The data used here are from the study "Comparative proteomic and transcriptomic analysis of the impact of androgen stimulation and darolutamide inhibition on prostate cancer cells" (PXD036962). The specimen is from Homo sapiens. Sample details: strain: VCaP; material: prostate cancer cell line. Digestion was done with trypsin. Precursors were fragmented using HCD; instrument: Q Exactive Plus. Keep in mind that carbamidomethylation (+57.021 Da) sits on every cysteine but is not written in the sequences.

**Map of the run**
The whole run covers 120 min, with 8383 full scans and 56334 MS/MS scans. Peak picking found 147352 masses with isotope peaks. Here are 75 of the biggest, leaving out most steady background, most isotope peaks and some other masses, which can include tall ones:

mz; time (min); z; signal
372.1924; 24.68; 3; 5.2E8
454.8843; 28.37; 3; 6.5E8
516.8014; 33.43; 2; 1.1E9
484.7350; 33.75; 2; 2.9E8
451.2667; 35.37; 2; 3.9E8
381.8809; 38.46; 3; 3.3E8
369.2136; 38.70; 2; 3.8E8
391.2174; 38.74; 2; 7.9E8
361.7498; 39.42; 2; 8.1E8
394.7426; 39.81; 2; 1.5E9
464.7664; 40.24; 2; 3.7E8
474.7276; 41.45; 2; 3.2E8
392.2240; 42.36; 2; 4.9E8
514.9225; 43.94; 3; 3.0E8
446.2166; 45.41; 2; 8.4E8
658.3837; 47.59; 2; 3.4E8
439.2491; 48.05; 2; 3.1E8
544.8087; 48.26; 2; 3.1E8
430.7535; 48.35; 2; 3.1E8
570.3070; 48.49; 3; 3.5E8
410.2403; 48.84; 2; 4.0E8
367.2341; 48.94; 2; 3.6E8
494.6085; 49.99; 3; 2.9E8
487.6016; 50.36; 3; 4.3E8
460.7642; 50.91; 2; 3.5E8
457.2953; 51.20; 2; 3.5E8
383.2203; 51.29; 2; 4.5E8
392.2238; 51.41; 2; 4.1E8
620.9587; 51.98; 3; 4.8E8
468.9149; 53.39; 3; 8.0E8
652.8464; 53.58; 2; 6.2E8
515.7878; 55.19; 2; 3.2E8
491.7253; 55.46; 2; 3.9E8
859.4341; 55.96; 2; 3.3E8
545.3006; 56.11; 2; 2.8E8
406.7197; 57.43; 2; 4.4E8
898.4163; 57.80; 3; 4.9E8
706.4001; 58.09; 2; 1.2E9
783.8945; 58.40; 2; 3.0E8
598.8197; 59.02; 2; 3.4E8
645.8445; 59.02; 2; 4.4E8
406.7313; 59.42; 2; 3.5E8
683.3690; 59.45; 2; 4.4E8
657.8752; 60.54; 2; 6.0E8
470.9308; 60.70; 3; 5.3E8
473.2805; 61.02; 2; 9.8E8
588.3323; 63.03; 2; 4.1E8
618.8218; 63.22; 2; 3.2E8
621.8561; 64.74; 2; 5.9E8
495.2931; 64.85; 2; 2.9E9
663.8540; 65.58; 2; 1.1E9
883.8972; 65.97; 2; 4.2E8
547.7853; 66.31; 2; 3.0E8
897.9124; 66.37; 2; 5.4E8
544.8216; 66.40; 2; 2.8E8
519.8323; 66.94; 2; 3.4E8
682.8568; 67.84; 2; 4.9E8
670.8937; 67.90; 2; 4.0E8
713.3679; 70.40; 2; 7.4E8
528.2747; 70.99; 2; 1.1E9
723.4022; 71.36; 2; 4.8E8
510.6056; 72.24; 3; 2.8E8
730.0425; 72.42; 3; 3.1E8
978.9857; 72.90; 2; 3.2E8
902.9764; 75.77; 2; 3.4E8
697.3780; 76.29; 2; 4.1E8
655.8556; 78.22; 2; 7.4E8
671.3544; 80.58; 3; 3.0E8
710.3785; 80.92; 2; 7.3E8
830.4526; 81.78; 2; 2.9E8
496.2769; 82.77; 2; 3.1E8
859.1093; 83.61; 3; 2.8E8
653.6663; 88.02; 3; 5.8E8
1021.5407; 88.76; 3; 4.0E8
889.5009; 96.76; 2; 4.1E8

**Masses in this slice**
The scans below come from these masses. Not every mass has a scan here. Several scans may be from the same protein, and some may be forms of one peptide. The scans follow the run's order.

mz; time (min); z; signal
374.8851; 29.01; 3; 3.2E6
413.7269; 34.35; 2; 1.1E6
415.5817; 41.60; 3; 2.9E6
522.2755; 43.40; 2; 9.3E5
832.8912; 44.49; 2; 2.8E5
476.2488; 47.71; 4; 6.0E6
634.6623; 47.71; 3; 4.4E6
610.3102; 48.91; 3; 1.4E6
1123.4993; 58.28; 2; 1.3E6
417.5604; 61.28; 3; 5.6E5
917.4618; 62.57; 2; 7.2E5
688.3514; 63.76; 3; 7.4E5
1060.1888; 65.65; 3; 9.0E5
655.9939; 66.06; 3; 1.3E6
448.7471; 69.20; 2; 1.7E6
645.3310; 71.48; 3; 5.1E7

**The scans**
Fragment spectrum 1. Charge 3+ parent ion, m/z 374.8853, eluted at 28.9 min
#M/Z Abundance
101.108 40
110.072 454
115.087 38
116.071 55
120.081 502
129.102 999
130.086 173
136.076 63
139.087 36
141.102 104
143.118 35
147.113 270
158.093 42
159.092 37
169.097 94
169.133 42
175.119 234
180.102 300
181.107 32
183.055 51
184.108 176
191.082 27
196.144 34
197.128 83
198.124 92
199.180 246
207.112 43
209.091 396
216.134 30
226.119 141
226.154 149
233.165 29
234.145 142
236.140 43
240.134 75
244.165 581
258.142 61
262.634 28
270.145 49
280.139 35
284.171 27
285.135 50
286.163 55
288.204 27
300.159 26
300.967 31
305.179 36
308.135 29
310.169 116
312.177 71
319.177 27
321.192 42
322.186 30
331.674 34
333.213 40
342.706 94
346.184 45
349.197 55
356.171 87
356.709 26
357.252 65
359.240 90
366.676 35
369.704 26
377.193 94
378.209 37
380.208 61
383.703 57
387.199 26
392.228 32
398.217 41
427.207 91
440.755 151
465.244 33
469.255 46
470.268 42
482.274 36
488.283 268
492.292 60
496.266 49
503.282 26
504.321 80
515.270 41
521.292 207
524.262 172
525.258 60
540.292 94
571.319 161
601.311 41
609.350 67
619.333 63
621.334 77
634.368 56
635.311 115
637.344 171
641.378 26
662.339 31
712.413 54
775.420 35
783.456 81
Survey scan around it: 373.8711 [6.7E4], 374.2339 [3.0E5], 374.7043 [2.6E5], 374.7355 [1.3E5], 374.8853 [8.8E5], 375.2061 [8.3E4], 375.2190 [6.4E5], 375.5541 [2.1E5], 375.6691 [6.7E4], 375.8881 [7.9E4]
Interpretation: NKPAAHFLPK
Probability: 99%
Lower-ranked matches: -
Protein: Isoform 3 of Fibroblast growth factor 13 (FGF13, Q92913-3) (or a close relative)
Interpreted peaks:
147.113: y1
244.165: y2
357.252: y3
504.321: y4
641.378: y5
321.192: y5++
712.413: y6
356.709: y6++
783.456: y7
392.228: y7++
440.755: y8++
482.274: b5
619.333: b6
310.169: b6++
383.703: b7++
129.102: y1-H2O
130.086: y1-NH3
226.154: y2-H2O
226.119: b2-NH3
322.186: b3-H2O
465.244: b5-NH3
240.134: int(PAA)
280.139: int(AAH)
356.171: int(AHF)
377.193: int(PAAH)
398.217: int(HFL)
427.207: int(AAHF)
469.255: int(AHFL)
524.262: int(PAAHF)
637.344: int(PAAHFL)
101.108: Imm-K
110.072: Imm-H
120.081: Imm-F

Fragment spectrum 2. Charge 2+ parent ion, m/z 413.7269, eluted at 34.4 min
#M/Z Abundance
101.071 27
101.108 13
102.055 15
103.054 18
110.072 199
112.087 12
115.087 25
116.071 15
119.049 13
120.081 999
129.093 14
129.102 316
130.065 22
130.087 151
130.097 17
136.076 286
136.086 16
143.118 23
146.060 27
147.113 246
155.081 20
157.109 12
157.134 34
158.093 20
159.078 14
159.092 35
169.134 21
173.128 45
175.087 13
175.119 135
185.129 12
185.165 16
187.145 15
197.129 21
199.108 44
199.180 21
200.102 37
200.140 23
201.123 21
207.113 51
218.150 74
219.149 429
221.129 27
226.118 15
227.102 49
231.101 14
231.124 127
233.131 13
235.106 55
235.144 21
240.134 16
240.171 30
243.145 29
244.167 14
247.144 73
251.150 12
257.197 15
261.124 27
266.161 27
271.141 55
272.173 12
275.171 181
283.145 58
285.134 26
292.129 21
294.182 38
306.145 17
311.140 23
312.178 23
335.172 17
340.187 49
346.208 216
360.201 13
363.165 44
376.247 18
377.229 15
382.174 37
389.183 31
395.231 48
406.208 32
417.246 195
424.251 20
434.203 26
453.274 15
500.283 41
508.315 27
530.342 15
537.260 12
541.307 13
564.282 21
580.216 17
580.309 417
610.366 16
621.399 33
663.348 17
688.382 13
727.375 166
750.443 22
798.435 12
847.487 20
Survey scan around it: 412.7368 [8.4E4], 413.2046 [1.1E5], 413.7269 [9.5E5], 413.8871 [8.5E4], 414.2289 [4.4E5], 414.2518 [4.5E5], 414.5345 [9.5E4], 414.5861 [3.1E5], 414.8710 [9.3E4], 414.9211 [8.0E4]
Interpretation: VFYAAGAK
Probability: 99%
Lower-ranked matches: -
Protein: Dehydrogenase/reductase SDR family member 7B (DHRS7B, Q6IAN0)
Interpreted peaks:
147.113: y1
218.150: y2
275.171: y3
346.208: y4
417.246: y5
580.309: y6
727.375: y7
247.144: b2
129.102: y1-H2O
130.087: y1-NH3
200.140: y2-H2O
201.123: y2-NH3
219.149: a2
200.102: int(AAG)
207.113: int(YA-CO)
235.106: int(YA)
271.141: int(AAGA)
283.145: int(FY-CO)
306.145: int(YAA)
311.140: int(FY)
363.165: int(YAAG)
382.174: int(FYA)
101.108: Imm-K
120.081: Imm-F
136.076: Imm-Y

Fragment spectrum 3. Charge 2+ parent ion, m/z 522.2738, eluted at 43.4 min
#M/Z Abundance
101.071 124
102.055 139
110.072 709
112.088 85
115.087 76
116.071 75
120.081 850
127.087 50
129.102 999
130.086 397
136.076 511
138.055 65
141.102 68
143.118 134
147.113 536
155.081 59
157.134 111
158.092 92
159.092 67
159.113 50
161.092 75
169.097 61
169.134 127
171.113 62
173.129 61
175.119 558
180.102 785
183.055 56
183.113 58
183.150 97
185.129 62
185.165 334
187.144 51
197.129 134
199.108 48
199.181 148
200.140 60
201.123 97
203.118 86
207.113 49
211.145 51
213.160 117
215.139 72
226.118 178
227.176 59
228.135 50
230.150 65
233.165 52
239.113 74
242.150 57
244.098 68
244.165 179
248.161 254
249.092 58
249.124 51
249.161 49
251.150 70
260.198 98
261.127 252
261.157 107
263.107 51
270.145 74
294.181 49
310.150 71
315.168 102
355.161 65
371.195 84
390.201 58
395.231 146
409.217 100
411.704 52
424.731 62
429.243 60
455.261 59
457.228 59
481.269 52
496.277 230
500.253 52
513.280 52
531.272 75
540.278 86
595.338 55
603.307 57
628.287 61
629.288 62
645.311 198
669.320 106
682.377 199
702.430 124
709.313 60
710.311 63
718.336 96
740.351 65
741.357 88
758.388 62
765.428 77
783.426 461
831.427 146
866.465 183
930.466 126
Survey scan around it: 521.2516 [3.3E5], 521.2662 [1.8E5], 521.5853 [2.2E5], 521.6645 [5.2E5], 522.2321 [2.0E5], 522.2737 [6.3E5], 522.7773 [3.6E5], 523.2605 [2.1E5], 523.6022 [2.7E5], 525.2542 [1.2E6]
Interpretation: IM[+15.9949]TSVTFTK
Probability: 99%
Lower-ranked matches: -
Protein: Protein ecdysoneless homolog (ECD, O95905)
Interpreted peaks:
147.113: y1
248.161: y2
395.231: y3
496.277: y4
682.377: y6
783.426: y7
930.466: y8
261.127: b2
129.102: y1-H2O
130.086: y1-NH3
230.150: y2-H2O
866.465: y8-CH4SO
197.129: b2-CH4SO
120.081: Imm-F

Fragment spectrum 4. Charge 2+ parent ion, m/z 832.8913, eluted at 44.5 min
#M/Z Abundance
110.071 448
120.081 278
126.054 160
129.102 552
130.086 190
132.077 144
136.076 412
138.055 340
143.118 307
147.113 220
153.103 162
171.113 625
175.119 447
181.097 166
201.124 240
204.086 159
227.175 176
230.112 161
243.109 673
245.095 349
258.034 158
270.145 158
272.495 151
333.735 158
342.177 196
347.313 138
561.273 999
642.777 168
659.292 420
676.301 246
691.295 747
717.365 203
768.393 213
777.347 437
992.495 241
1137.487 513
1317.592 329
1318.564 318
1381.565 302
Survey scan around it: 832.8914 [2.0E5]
Interpretation: AVIPM[+15.9949]SCITN[+0.9840]GSGANR
Probability: 98%
Lower-ranked matches: -
Protein: Echinoderm microtubule-associated protein-like 4 (EML4, Q9HC35)
Interpreted peaks:
175.119: y1
561.273: y6
676.301: y7
777.347: y8
1137.487: y11
691.295: y13++
171.113: b2
1317.592: y13-CH4SO
659.292: y13-CH4SO++
153.103: b2-H2O
143.118: a2
243.109: int(GAN)
245.095: int(PM[+15.9949])

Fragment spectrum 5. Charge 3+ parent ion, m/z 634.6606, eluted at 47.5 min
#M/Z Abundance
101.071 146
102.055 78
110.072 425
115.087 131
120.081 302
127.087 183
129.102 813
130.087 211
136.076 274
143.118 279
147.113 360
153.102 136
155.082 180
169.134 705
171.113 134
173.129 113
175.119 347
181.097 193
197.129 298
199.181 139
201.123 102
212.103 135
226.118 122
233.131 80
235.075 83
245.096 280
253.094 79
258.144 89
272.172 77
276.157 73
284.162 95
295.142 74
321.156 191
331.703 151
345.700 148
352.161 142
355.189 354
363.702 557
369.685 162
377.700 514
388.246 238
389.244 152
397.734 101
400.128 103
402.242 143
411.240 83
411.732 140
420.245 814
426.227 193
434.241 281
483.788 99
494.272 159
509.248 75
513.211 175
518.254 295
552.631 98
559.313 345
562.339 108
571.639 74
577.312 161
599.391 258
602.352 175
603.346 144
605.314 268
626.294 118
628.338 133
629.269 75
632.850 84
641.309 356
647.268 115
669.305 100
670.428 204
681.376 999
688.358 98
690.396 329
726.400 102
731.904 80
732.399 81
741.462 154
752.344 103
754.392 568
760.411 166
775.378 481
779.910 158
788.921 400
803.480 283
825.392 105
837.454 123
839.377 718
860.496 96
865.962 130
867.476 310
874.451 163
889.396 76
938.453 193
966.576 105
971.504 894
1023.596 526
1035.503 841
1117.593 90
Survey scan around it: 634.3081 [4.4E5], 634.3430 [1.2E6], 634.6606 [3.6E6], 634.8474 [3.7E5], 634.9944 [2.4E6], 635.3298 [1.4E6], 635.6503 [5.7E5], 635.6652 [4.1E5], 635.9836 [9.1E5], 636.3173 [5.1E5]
Interpretation: LKDHM[+15.9949]LIPVSM[+15.9949]SELEK
Probability: 99%
Lower-ranked matches: -
Protein: N(G),N(G)-dimethylarginine dimethylaminohydrolase 1 (DDAH1, O94760)
Interpreted peaks:
147.113: y1
276.157: y2
389.244: y3
605.314: y5
752.344: y6
839.377: y7
938.453: y8
1035.503: y9
518.254: y9++
494.272: b4
641.309: b5
321.156: b5++
754.392: b6
377.700: b6++
867.476: b7
434.241: b7++
129.102: y1-H2O
130.087: y1-NH3
258.144: y2-H2O
775.378: y7-CH4SO
874.451: y8-CH4SO
971.504: y9-CH4SO
509.248: y9-H2O++
577.312: b5-CH4SO
690.396: b6-CH4SO
803.480: b7-CH4SO
726.400: a6
284.162: int(PVS)
400.128: int(DHM[+15.9949])
513.211: int(DHM[+15.9949]L)
647.268: int(PVSM[+15.9949]SE)
102.055: Imm-E
110.072: Imm-H

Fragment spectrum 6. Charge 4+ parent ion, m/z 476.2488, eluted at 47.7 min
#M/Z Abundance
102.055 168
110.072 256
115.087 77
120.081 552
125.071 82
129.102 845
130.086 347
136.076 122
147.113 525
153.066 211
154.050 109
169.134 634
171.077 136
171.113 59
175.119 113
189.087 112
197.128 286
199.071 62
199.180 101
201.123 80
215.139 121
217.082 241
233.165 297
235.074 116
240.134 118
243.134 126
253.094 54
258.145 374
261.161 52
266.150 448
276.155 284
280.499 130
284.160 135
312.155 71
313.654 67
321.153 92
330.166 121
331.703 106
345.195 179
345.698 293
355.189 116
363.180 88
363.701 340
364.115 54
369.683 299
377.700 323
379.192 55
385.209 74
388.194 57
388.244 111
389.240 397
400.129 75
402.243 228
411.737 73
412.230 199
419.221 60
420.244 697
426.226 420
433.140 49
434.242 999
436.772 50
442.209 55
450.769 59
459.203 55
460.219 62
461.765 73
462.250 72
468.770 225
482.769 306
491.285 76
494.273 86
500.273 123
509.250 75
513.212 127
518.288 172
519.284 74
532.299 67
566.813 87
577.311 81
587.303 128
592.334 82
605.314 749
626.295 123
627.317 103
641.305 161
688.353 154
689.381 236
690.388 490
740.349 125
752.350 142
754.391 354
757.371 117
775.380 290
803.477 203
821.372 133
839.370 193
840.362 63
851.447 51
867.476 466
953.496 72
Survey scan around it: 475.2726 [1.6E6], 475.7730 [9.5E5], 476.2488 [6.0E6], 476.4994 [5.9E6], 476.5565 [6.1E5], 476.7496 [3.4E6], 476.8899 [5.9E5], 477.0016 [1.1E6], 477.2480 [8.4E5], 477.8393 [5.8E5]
Same neutral mass as scan 5, at another charge and at about the same time. Shared peaks include that scan's b6++, b7, b7++, y1, y2, y3, y5 and y6.
Interpretation: LKDHM[+15.9949]LIPVSM[+15.9949]SELEK
Probability: 99%
Lower-ranked matches: -
Protein: N(G),N(G)-dimethylarginine dimethylaminohydrolase 1 (DDAH1, O94760)
Interpreted peaks:
147.113: y1
276.155: y2
389.240: y3
605.314: y5
752.350: y6
494.273: b4
641.305: b5
754.391: b6
377.700: b6++
867.476: b7
434.242: b7++
482.769: b8++
532.299: b9++
757.371: b13++
129.102: y1-H2O
130.086: y1-NH3
258.145: y2-H2O
500.273: y4-H2O
587.303: y5-H2O
688.353: y6-CH4SO
775.380: y7-CH4SO
821.372: y7-H2O
509.250: y9-H2O++
577.311: b5-CH4SO
312.155: b5-H2O++
690.388: b6-CH4SO
803.477: b7-CH4SO
566.813: b10-H2O++
266.150: int(PVS-H2O)
284.160: int(PVS)
330.166: int(SEL)
364.115: int(M[+15.9949]SE)
400.129: int(DHM[+15.9949])
513.212: int(DHM[+15.9949]L)
102.055: Imm-E
110.072: Imm-H

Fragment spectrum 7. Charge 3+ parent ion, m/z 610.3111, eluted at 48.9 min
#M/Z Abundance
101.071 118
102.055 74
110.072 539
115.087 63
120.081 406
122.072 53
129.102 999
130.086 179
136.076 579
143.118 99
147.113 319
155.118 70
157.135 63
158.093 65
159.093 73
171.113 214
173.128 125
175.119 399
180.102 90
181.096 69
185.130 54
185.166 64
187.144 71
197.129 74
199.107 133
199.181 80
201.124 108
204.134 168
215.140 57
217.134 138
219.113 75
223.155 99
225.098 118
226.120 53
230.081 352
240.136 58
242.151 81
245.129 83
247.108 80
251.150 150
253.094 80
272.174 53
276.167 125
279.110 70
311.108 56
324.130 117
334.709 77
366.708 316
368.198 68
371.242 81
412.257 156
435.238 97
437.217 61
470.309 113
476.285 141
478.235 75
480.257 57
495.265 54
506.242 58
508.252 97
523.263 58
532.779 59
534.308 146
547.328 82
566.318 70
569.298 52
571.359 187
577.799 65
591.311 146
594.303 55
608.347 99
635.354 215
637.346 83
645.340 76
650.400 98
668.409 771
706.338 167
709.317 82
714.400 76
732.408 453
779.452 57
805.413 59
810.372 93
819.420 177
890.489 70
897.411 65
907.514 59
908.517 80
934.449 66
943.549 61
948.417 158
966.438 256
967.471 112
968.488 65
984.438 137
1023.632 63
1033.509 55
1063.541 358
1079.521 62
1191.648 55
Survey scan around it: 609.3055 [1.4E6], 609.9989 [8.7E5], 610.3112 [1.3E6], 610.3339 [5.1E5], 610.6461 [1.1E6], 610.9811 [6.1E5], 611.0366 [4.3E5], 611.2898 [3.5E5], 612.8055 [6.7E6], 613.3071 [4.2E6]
Interpretation: GSLQAHDTSSLPTVIM[+15.9949]R
Probability: 98%
Lower-ranked matches: -
Protein: A-kinase anchor protein 13 (AKAP13, Q12802)
Interpreted peaks:
175.119: y1
435.238: y3
534.308: y4
635.354: y5
732.408: y6
366.708: y6++
594.303: b6
810.372: b8
897.411: b9
984.438: b10
158.093: y1-NH3
371.242: y3-CH4SO
470.309: y4-CH4SO
571.359: y5-CH4SO
668.409: y6-CH4SO
714.400: y6-H2O
334.709: y6-CH4SO++
240.136: b3-H2O
1079.521: b11-H2O
324.130: int(AHD)
101.071: Imm-Q
110.072: Imm-H

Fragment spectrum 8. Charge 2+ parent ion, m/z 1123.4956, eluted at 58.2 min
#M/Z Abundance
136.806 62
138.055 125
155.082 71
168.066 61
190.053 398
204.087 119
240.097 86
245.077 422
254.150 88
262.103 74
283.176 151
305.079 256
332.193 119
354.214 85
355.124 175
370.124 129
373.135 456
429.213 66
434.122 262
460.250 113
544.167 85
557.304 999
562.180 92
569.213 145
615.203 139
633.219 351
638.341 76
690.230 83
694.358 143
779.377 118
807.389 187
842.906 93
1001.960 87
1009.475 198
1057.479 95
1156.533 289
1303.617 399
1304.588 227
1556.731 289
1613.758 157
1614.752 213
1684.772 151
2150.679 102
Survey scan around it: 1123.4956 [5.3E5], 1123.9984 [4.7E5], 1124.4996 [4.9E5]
Interpretation: [+42.0106]-M[+15.9949]DEQAGPGVFFSNNHPGAGGAK
Probability: 99%
Lower-ranked matches: -
Protein: Striatin (STRN, O43815)
Interpreted peaks:
332.193: y4
460.250: y6
557.304: y7
694.358: y8
1009.475: y11
1156.533: y12
1303.617: y13
1556.731: y16
1613.758: y17
807.389: y17++
842.906: y18++
190.053: b1
305.079: b2
434.122: b3
562.180: b4
633.219: b5
690.230: b6
370.124: b3-CH4SO
544.167: b4-H2O
615.203: b5-H2O
155.082: int(GP)
245.077: int(DE)
254.150: int(PGV)
355.124: int(DEQ-H2O)
373.135: int(DEQ)
1614.752: y17 13C

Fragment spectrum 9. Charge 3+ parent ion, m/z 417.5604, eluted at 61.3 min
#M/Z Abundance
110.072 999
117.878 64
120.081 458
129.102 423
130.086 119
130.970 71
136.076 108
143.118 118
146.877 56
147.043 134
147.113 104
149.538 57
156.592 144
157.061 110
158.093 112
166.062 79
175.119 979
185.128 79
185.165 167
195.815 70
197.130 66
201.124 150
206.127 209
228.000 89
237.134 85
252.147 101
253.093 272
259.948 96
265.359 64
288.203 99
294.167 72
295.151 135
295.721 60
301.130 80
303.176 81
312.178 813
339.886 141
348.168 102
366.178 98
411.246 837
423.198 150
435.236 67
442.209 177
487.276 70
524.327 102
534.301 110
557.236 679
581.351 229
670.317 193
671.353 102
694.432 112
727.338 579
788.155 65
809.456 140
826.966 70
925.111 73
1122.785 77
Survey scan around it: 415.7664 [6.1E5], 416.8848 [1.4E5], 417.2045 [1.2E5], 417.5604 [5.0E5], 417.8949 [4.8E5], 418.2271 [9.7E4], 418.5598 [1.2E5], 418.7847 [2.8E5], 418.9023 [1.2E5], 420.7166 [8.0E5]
Interpretation: [+27.9949]-YLHDLGIVHR
Probability: 90%
Lower-ranked matches: -
Protein: Calcium/calmodulin-dependent protein kinase type 1 (CAMK1, Q14012)
Interpreted peaks:
175.119: y1
312.178: y2
156.592: y2++
411.246: y3
206.127: y3++
524.327: y4
581.351: y5
694.432: y6
809.456: y7
442.209: b3
557.236: b4
670.317: b5
727.338: b6
158.093: y1-NH3
294.167: y2-H2O
295.151: y2-NH3
237.134: int(VH)
253.093: int(HD)
366.178: int(LHD)
423.198: int(HDLG)
110.072: Imm-H
136.076: Imm-Y

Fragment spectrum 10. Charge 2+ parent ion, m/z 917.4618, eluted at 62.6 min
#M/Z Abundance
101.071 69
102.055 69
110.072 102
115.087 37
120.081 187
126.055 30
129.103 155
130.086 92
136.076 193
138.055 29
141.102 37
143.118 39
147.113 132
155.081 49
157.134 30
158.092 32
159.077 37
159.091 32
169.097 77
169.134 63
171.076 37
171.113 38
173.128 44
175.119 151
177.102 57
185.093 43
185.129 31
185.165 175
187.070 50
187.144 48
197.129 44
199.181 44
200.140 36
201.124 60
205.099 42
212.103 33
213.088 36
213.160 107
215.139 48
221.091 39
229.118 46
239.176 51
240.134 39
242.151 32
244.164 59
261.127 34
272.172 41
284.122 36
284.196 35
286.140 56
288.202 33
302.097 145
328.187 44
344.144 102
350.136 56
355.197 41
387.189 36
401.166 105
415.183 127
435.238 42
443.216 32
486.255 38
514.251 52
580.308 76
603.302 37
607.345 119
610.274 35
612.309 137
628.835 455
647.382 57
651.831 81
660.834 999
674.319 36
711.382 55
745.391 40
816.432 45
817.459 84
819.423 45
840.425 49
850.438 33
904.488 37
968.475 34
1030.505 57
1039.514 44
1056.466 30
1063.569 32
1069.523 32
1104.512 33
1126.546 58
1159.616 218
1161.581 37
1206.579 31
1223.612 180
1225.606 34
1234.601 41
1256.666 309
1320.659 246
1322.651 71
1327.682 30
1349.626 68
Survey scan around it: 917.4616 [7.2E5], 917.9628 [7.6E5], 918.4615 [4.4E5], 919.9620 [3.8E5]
Interpretation: VLDDAPPGTQEYIM[+15.9949]LR
Probability: 90%
Lower-ranked matches: -
Protein: Isoform 3 of Fibroblast growth factor 13 (FGF13, Q92913-3)
Interpreted peaks:
175.119: y1
288.202: y2
435.238: y3
711.382: y5
840.425: y6
968.475: y7
1069.523: y8
1126.546: y9
1223.612: y10
612.309: y10++
1320.659: y11
660.834: y11++
213.160: b2
328.187: b3
443.216: b4
514.251: b5
158.092: y1-NH3
904.488: y7-CH4SO
1159.616: y10-CH4SO
1206.579: y10-NH3
580.308: y10-CH4SO++
603.302: y10-H2O++
1256.666: y11-CH4SO
628.835: y11-CH4SO++
651.831: y11-H2O++
185.165: a2
486.255: a5
284.122: int(DAP)
302.097: int(DDA)
344.144: int(LDD)
415.183: int(LDDA)
101.071: Imm-Q
102.055: Imm-E
136.076: Imm-Y

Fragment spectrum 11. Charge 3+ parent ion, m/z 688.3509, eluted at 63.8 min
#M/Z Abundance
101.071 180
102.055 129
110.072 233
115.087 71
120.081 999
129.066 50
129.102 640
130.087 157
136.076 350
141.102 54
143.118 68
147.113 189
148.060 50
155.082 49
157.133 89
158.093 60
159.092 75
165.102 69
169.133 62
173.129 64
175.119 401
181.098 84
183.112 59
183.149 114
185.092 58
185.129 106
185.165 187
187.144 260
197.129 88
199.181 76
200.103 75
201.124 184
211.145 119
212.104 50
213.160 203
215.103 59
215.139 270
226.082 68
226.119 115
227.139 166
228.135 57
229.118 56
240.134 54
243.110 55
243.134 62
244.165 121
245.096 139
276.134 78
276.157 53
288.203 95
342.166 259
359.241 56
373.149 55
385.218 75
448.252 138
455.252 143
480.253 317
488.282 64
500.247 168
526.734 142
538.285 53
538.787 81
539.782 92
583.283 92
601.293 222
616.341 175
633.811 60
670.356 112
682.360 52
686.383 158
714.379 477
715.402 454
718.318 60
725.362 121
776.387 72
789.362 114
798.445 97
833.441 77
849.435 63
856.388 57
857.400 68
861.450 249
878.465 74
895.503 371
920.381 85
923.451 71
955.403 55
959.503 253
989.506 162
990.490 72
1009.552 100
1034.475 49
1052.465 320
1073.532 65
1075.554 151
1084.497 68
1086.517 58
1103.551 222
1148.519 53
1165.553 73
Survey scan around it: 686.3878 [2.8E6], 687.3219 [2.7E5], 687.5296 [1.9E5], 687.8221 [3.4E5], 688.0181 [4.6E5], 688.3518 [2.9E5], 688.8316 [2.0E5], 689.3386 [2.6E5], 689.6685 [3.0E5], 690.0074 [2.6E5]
Interpretation: RIDDTIFQNPM[+15.9949]VQEAIR with an M+1 precursor
Probability: 99%
Lower-ranked matches: -
Protein: E3 ubiquitin-protein ligase XIAP (XIAP, P98170)
Interpreted peaks:
175.119: y1
288.203: y2
359.241: y3
488.282: y4
616.341: y5
715.402: y6
959.503: y8
480.253: y8++
1073.532: y9
385.218: b3
500.247: b4
601.293: b5
714.379: b6
861.450: b7
989.506: b8
1103.551: b9
158.093: y1-NH3
798.445: y7-CH4SO
895.503: y8-CH4SO
448.252: y8-CH4SO++
583.283: b5-H2O
1086.517: b9-NH3
686.383: a6
1075.554: a9
101.071: Imm-Q
102.055: Imm-E
120.081: Imm-F

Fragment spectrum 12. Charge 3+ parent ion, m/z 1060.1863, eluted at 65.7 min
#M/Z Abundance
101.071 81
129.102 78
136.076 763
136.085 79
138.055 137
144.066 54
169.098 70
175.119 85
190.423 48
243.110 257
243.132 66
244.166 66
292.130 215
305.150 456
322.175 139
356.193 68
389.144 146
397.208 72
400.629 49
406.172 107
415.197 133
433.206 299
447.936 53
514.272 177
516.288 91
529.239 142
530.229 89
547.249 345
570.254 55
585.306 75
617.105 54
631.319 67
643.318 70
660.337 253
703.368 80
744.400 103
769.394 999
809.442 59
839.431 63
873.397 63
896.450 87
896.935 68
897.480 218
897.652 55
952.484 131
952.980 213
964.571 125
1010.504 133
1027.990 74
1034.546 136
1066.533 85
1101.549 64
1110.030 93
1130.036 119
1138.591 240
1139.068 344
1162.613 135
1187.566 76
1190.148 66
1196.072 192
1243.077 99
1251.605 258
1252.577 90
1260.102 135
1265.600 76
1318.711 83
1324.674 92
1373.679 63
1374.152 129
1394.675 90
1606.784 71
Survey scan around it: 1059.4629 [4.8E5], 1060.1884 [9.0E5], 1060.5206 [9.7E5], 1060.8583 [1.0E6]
Interpretation: [+27.9949]-IYQNIQDGSLDLNAAESGVQHKPSAPQGGR
Probability: 80%
Lower-ranked matches: -
Protein: Ras-related protein Rab-14 (RAB14, P61106), if the peptide is right
Interpreted peaks:
175.119: y1
514.272: y5
585.306: y6
769.394: y8
897.480: y9
1034.546: y10
1162.613: y11
1318.711: y13
703.368: y14++
952.484: y19++
1066.533: y21++
1138.591: y23++
1196.072: y24++
1260.102: y25++
1373.679: y27++
305.150: b2
433.206: b3
547.249: b4
660.337: b5
1101.549: y22-NH3++
1187.566: y24-NH3++
1251.605: y25-NH3++
415.197: b3-H2O
529.239: b4-H2O
530.229: b4-NH3
643.318: b5-NH3
169.098: int(AP)
243.110: int(QN)
292.130: int(YQ)
356.193: int(QNI)
406.172: int(YQN)
101.071: Imm-Q
136.076: Imm-Y
952.980: y19++ 13C

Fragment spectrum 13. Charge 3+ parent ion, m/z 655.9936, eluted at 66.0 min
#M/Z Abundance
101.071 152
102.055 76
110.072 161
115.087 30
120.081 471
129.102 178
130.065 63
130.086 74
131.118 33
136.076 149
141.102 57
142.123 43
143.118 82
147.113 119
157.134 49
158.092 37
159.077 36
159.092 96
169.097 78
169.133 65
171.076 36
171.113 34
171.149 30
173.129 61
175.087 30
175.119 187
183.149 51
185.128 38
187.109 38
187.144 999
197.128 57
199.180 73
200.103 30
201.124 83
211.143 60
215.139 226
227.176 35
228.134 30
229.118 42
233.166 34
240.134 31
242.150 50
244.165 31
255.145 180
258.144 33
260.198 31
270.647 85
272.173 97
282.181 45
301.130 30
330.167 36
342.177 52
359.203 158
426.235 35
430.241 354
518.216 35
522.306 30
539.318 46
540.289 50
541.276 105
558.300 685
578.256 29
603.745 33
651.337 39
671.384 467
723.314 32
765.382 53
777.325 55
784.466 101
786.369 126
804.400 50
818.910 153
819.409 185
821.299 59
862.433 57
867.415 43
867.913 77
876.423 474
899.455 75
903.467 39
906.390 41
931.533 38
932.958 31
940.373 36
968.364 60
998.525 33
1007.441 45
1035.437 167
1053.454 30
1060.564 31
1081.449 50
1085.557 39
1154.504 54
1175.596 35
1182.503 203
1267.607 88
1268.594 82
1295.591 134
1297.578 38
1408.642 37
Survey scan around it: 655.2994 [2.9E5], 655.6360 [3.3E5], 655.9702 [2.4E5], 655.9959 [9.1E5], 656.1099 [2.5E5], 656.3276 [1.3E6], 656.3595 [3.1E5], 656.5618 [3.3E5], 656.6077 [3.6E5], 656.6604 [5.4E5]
Interpretation: TLDSW[+31.9898]RDEFLIQASPR
Probability: 85%
Lower-ranked matches: -
Protein: Ras-related protein Rab-7a (RAB7A, P51149)
Interpreted peaks:
175.119: y1
272.173: y2
359.203: y3
430.241: y4
558.300: y5
671.384: y6
784.466: y7
931.533: y8
1060.564: y9
1175.596: y10
818.910: y13++
876.423: y14++
932.958: y15++
215.139: b2
330.167: b3
906.390: b7
1035.437: b8
518.216: b8++
1182.503: b9
1295.591: b10
804.400: b13++
158.092: y1-NH3
255.145: y2-NH3
342.177: y3-NH3
540.289: y5-H2O
541.276: y5-NH3
270.647: y5-H2O++
867.415: y14-H2O++
867.913: y14-NH3++
197.128: b2-H2O
187.144: a2
1007.441: a8
1154.504: a9
159.077: int(AS)
199.180: int(LI-CO)
200.103: int(QA)
201.124: int(LD-CO)
227.176: int(LI)
229.118: int(LD)
242.150: int(IQ)
101.071: Imm-Q
102.055: Imm-E
120.081: Imm-F
159.092: Imm-W
819.409: y13++ 13C

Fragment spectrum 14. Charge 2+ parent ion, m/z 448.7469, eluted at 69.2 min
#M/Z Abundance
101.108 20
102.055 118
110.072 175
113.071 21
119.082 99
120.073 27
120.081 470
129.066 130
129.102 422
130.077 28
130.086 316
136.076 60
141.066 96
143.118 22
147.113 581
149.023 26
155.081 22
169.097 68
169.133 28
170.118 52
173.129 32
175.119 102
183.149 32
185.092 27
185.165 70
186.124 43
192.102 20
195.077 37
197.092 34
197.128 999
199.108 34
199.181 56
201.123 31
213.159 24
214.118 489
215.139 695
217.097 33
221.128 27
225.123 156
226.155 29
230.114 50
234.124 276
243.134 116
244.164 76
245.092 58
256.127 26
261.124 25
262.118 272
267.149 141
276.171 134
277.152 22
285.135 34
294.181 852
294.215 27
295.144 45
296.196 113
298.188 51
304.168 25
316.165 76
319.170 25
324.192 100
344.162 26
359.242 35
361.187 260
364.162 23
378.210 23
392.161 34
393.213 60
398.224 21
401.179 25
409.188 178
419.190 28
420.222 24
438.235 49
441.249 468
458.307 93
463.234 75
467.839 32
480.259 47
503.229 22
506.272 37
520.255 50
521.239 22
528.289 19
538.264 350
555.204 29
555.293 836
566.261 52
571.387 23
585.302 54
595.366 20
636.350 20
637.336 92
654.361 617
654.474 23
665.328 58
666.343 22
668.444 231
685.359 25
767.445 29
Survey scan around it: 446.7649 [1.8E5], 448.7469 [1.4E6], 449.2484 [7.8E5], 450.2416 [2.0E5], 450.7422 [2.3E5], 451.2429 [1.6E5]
Interpretation: ELVNFFK
Probability: 99%
Lower-ranked matches: -
Protein: Serine/threonine-protein phosphatase 4 regulatory subunit 3B (PPP4R3B, Q5MIZ7)
Interpreted peaks:
147.113: y1
294.181: y2
441.249: y3
555.293: y4
654.361: y5
767.445: y6
243.134: b2
129.102: y1-H2O
130.086: y1-NH3
276.171: y2-H2O
277.152: y2-NH3
538.264: y4-NH3
637.336: y5-NH3
319.170: y5-NH3++
225.123: b2-H2O
324.192: b3-H2O
438.235: b4-H2O
585.302: b5-H2O
102.055: a1
215.139: a2
185.165: int(LV-CO)
186.124: int(VN-CO)
213.159: int(LV)
214.118: int(VN)
234.124: int(NF-CO)
262.118: int(NF)
267.149: int(FF-CO)
295.144: int(FF)
361.187: int(VNF)
409.188: int(NFF)
101.108: Imm-K
120.081: Imm-F

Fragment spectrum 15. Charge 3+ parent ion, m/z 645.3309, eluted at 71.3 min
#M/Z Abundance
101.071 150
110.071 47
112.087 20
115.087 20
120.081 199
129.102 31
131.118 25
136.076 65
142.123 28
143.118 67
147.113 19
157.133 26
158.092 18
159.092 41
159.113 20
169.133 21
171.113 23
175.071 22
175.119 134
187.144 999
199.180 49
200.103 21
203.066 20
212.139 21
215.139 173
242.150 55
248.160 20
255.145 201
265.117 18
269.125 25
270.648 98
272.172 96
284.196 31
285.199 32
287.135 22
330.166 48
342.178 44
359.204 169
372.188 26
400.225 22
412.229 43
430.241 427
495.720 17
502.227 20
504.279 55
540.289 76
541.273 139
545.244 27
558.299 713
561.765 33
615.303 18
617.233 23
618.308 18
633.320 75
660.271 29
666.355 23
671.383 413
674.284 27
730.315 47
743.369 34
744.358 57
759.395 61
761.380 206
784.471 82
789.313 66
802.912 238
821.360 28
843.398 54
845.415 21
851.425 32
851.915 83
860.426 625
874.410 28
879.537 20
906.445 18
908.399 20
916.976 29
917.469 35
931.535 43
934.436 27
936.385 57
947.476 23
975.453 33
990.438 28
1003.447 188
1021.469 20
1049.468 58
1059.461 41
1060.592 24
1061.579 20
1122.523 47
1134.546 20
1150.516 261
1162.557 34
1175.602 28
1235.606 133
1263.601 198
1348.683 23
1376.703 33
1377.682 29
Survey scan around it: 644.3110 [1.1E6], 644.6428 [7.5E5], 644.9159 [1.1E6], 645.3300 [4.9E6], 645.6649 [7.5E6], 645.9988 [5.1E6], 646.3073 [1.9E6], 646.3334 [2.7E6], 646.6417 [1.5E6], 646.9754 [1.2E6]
Against scan 13, the neutral mass is about 31.99 Da lighter. Recurring here: scan 13's y2, y3, y4, y5, y6, y7, y8 and y10. Moved by the same mass, divided by the ion's charge: scan 13's b7 to 874.410, b8 to 1003.447, b8++ to 502.227, b9 to 1150.516, b10 to 1263.601.
Interpretation: TLDSWRDEFLIQASPR
Probability: 99%
Lower-ranked matches: -
Protein: Ras-related protein Rab-7a (RAB7A, P51149)
Interpreted peaks:
175.119: y1
272.172: y2
359.204: y3
430.241: y4
558.299: y5
671.383: y6
784.471: y7
931.535: y8
1175.602: y10
666.355: y11++
759.395: y12++
802.912: y13++
860.426: y14++
916.976: y15++
215.139: b2
330.166: b3
874.410: b7
1003.447: b8
502.227: b8++
1150.516: b9
1263.601: b10
158.092: y1-NH3
255.145: y2-NH3
342.178: y3-NH3
412.229: y4-H2O
540.289: y5-H2O
541.273: y5-NH3
270.648: y5-H2O++
851.425: y14-H2O++
851.915: y14-NH3++
744.358: b12-NH3++
187.144: a2
975.453: a8
1122.523: a9
1235.606: a10
175.071: int(DS-CO)
200.103: int(QA)
203.066: int(DS)
242.150: int(IQ)
269.125: int(QAS-H2O)
287.135: int(QAS)
545.244: int(DSWR)
101.071: Imm-Q
112.087: Imm-R-NH3
120.081: Imm-F
159.092: Imm-W

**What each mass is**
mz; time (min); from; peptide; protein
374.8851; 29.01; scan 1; NKPAAHFLPK; FGF13 (or a close relative)
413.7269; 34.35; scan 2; VFYAAGAK; DHRS7B
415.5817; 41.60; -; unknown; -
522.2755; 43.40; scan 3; IM[+15.9949]TSVTFTK; ECD
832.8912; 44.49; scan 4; AVIPM[+15.9949]SCITN[+0.9840]GSGANR; EML4
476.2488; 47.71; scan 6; LKDHM[+15.9949]LIPVSM[+15.9949]SELEK; DDAH1
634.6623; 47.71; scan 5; LKDHM[+15.9949]LIPVSM[+15.9949]SELEK; DDAH1
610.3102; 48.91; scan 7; GSLQAHDTSSLPTVIM[+15.9949]R; AKAP13
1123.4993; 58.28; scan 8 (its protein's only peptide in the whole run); [+42.0106]-M[+15.9949]DEQAGPGVFFSNNHPGAGGAK; STRN (rests on one peptide)
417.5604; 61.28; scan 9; [+27.9949]-YLHDLGIVHR; CAMK1
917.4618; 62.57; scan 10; VLDDAPPGTQEYIM[+15.9949]LR; FGF13
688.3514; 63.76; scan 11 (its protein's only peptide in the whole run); RIDDTIFQNPM[+15.9949]VQEAIR with an M+1 precursor; XIAP (rests on one peptide)
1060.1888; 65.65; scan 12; [+27.9949]-IYQNIQDGSLDLNAAESGVQHKPSAPQGGR (uncertain); RAB14, if the peptide is right
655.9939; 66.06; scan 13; TLDSW[+31.9898]RDEFLIQASPR; RAB7A
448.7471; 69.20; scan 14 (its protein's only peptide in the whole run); ELVNFFK; PPP4R3B (rests on one peptide)
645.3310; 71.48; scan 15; TLDSWRDEFLIQASPR; RAB7A

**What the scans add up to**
- Scans 1 and 10: 2 peptides of Isoform 3 of Fibroblast growth factor 13 (FGF13, Q92913-3). These scans cover residues 17-32 and 198-207 of its 255 residues. 1 of the peptides could also come from a close relative.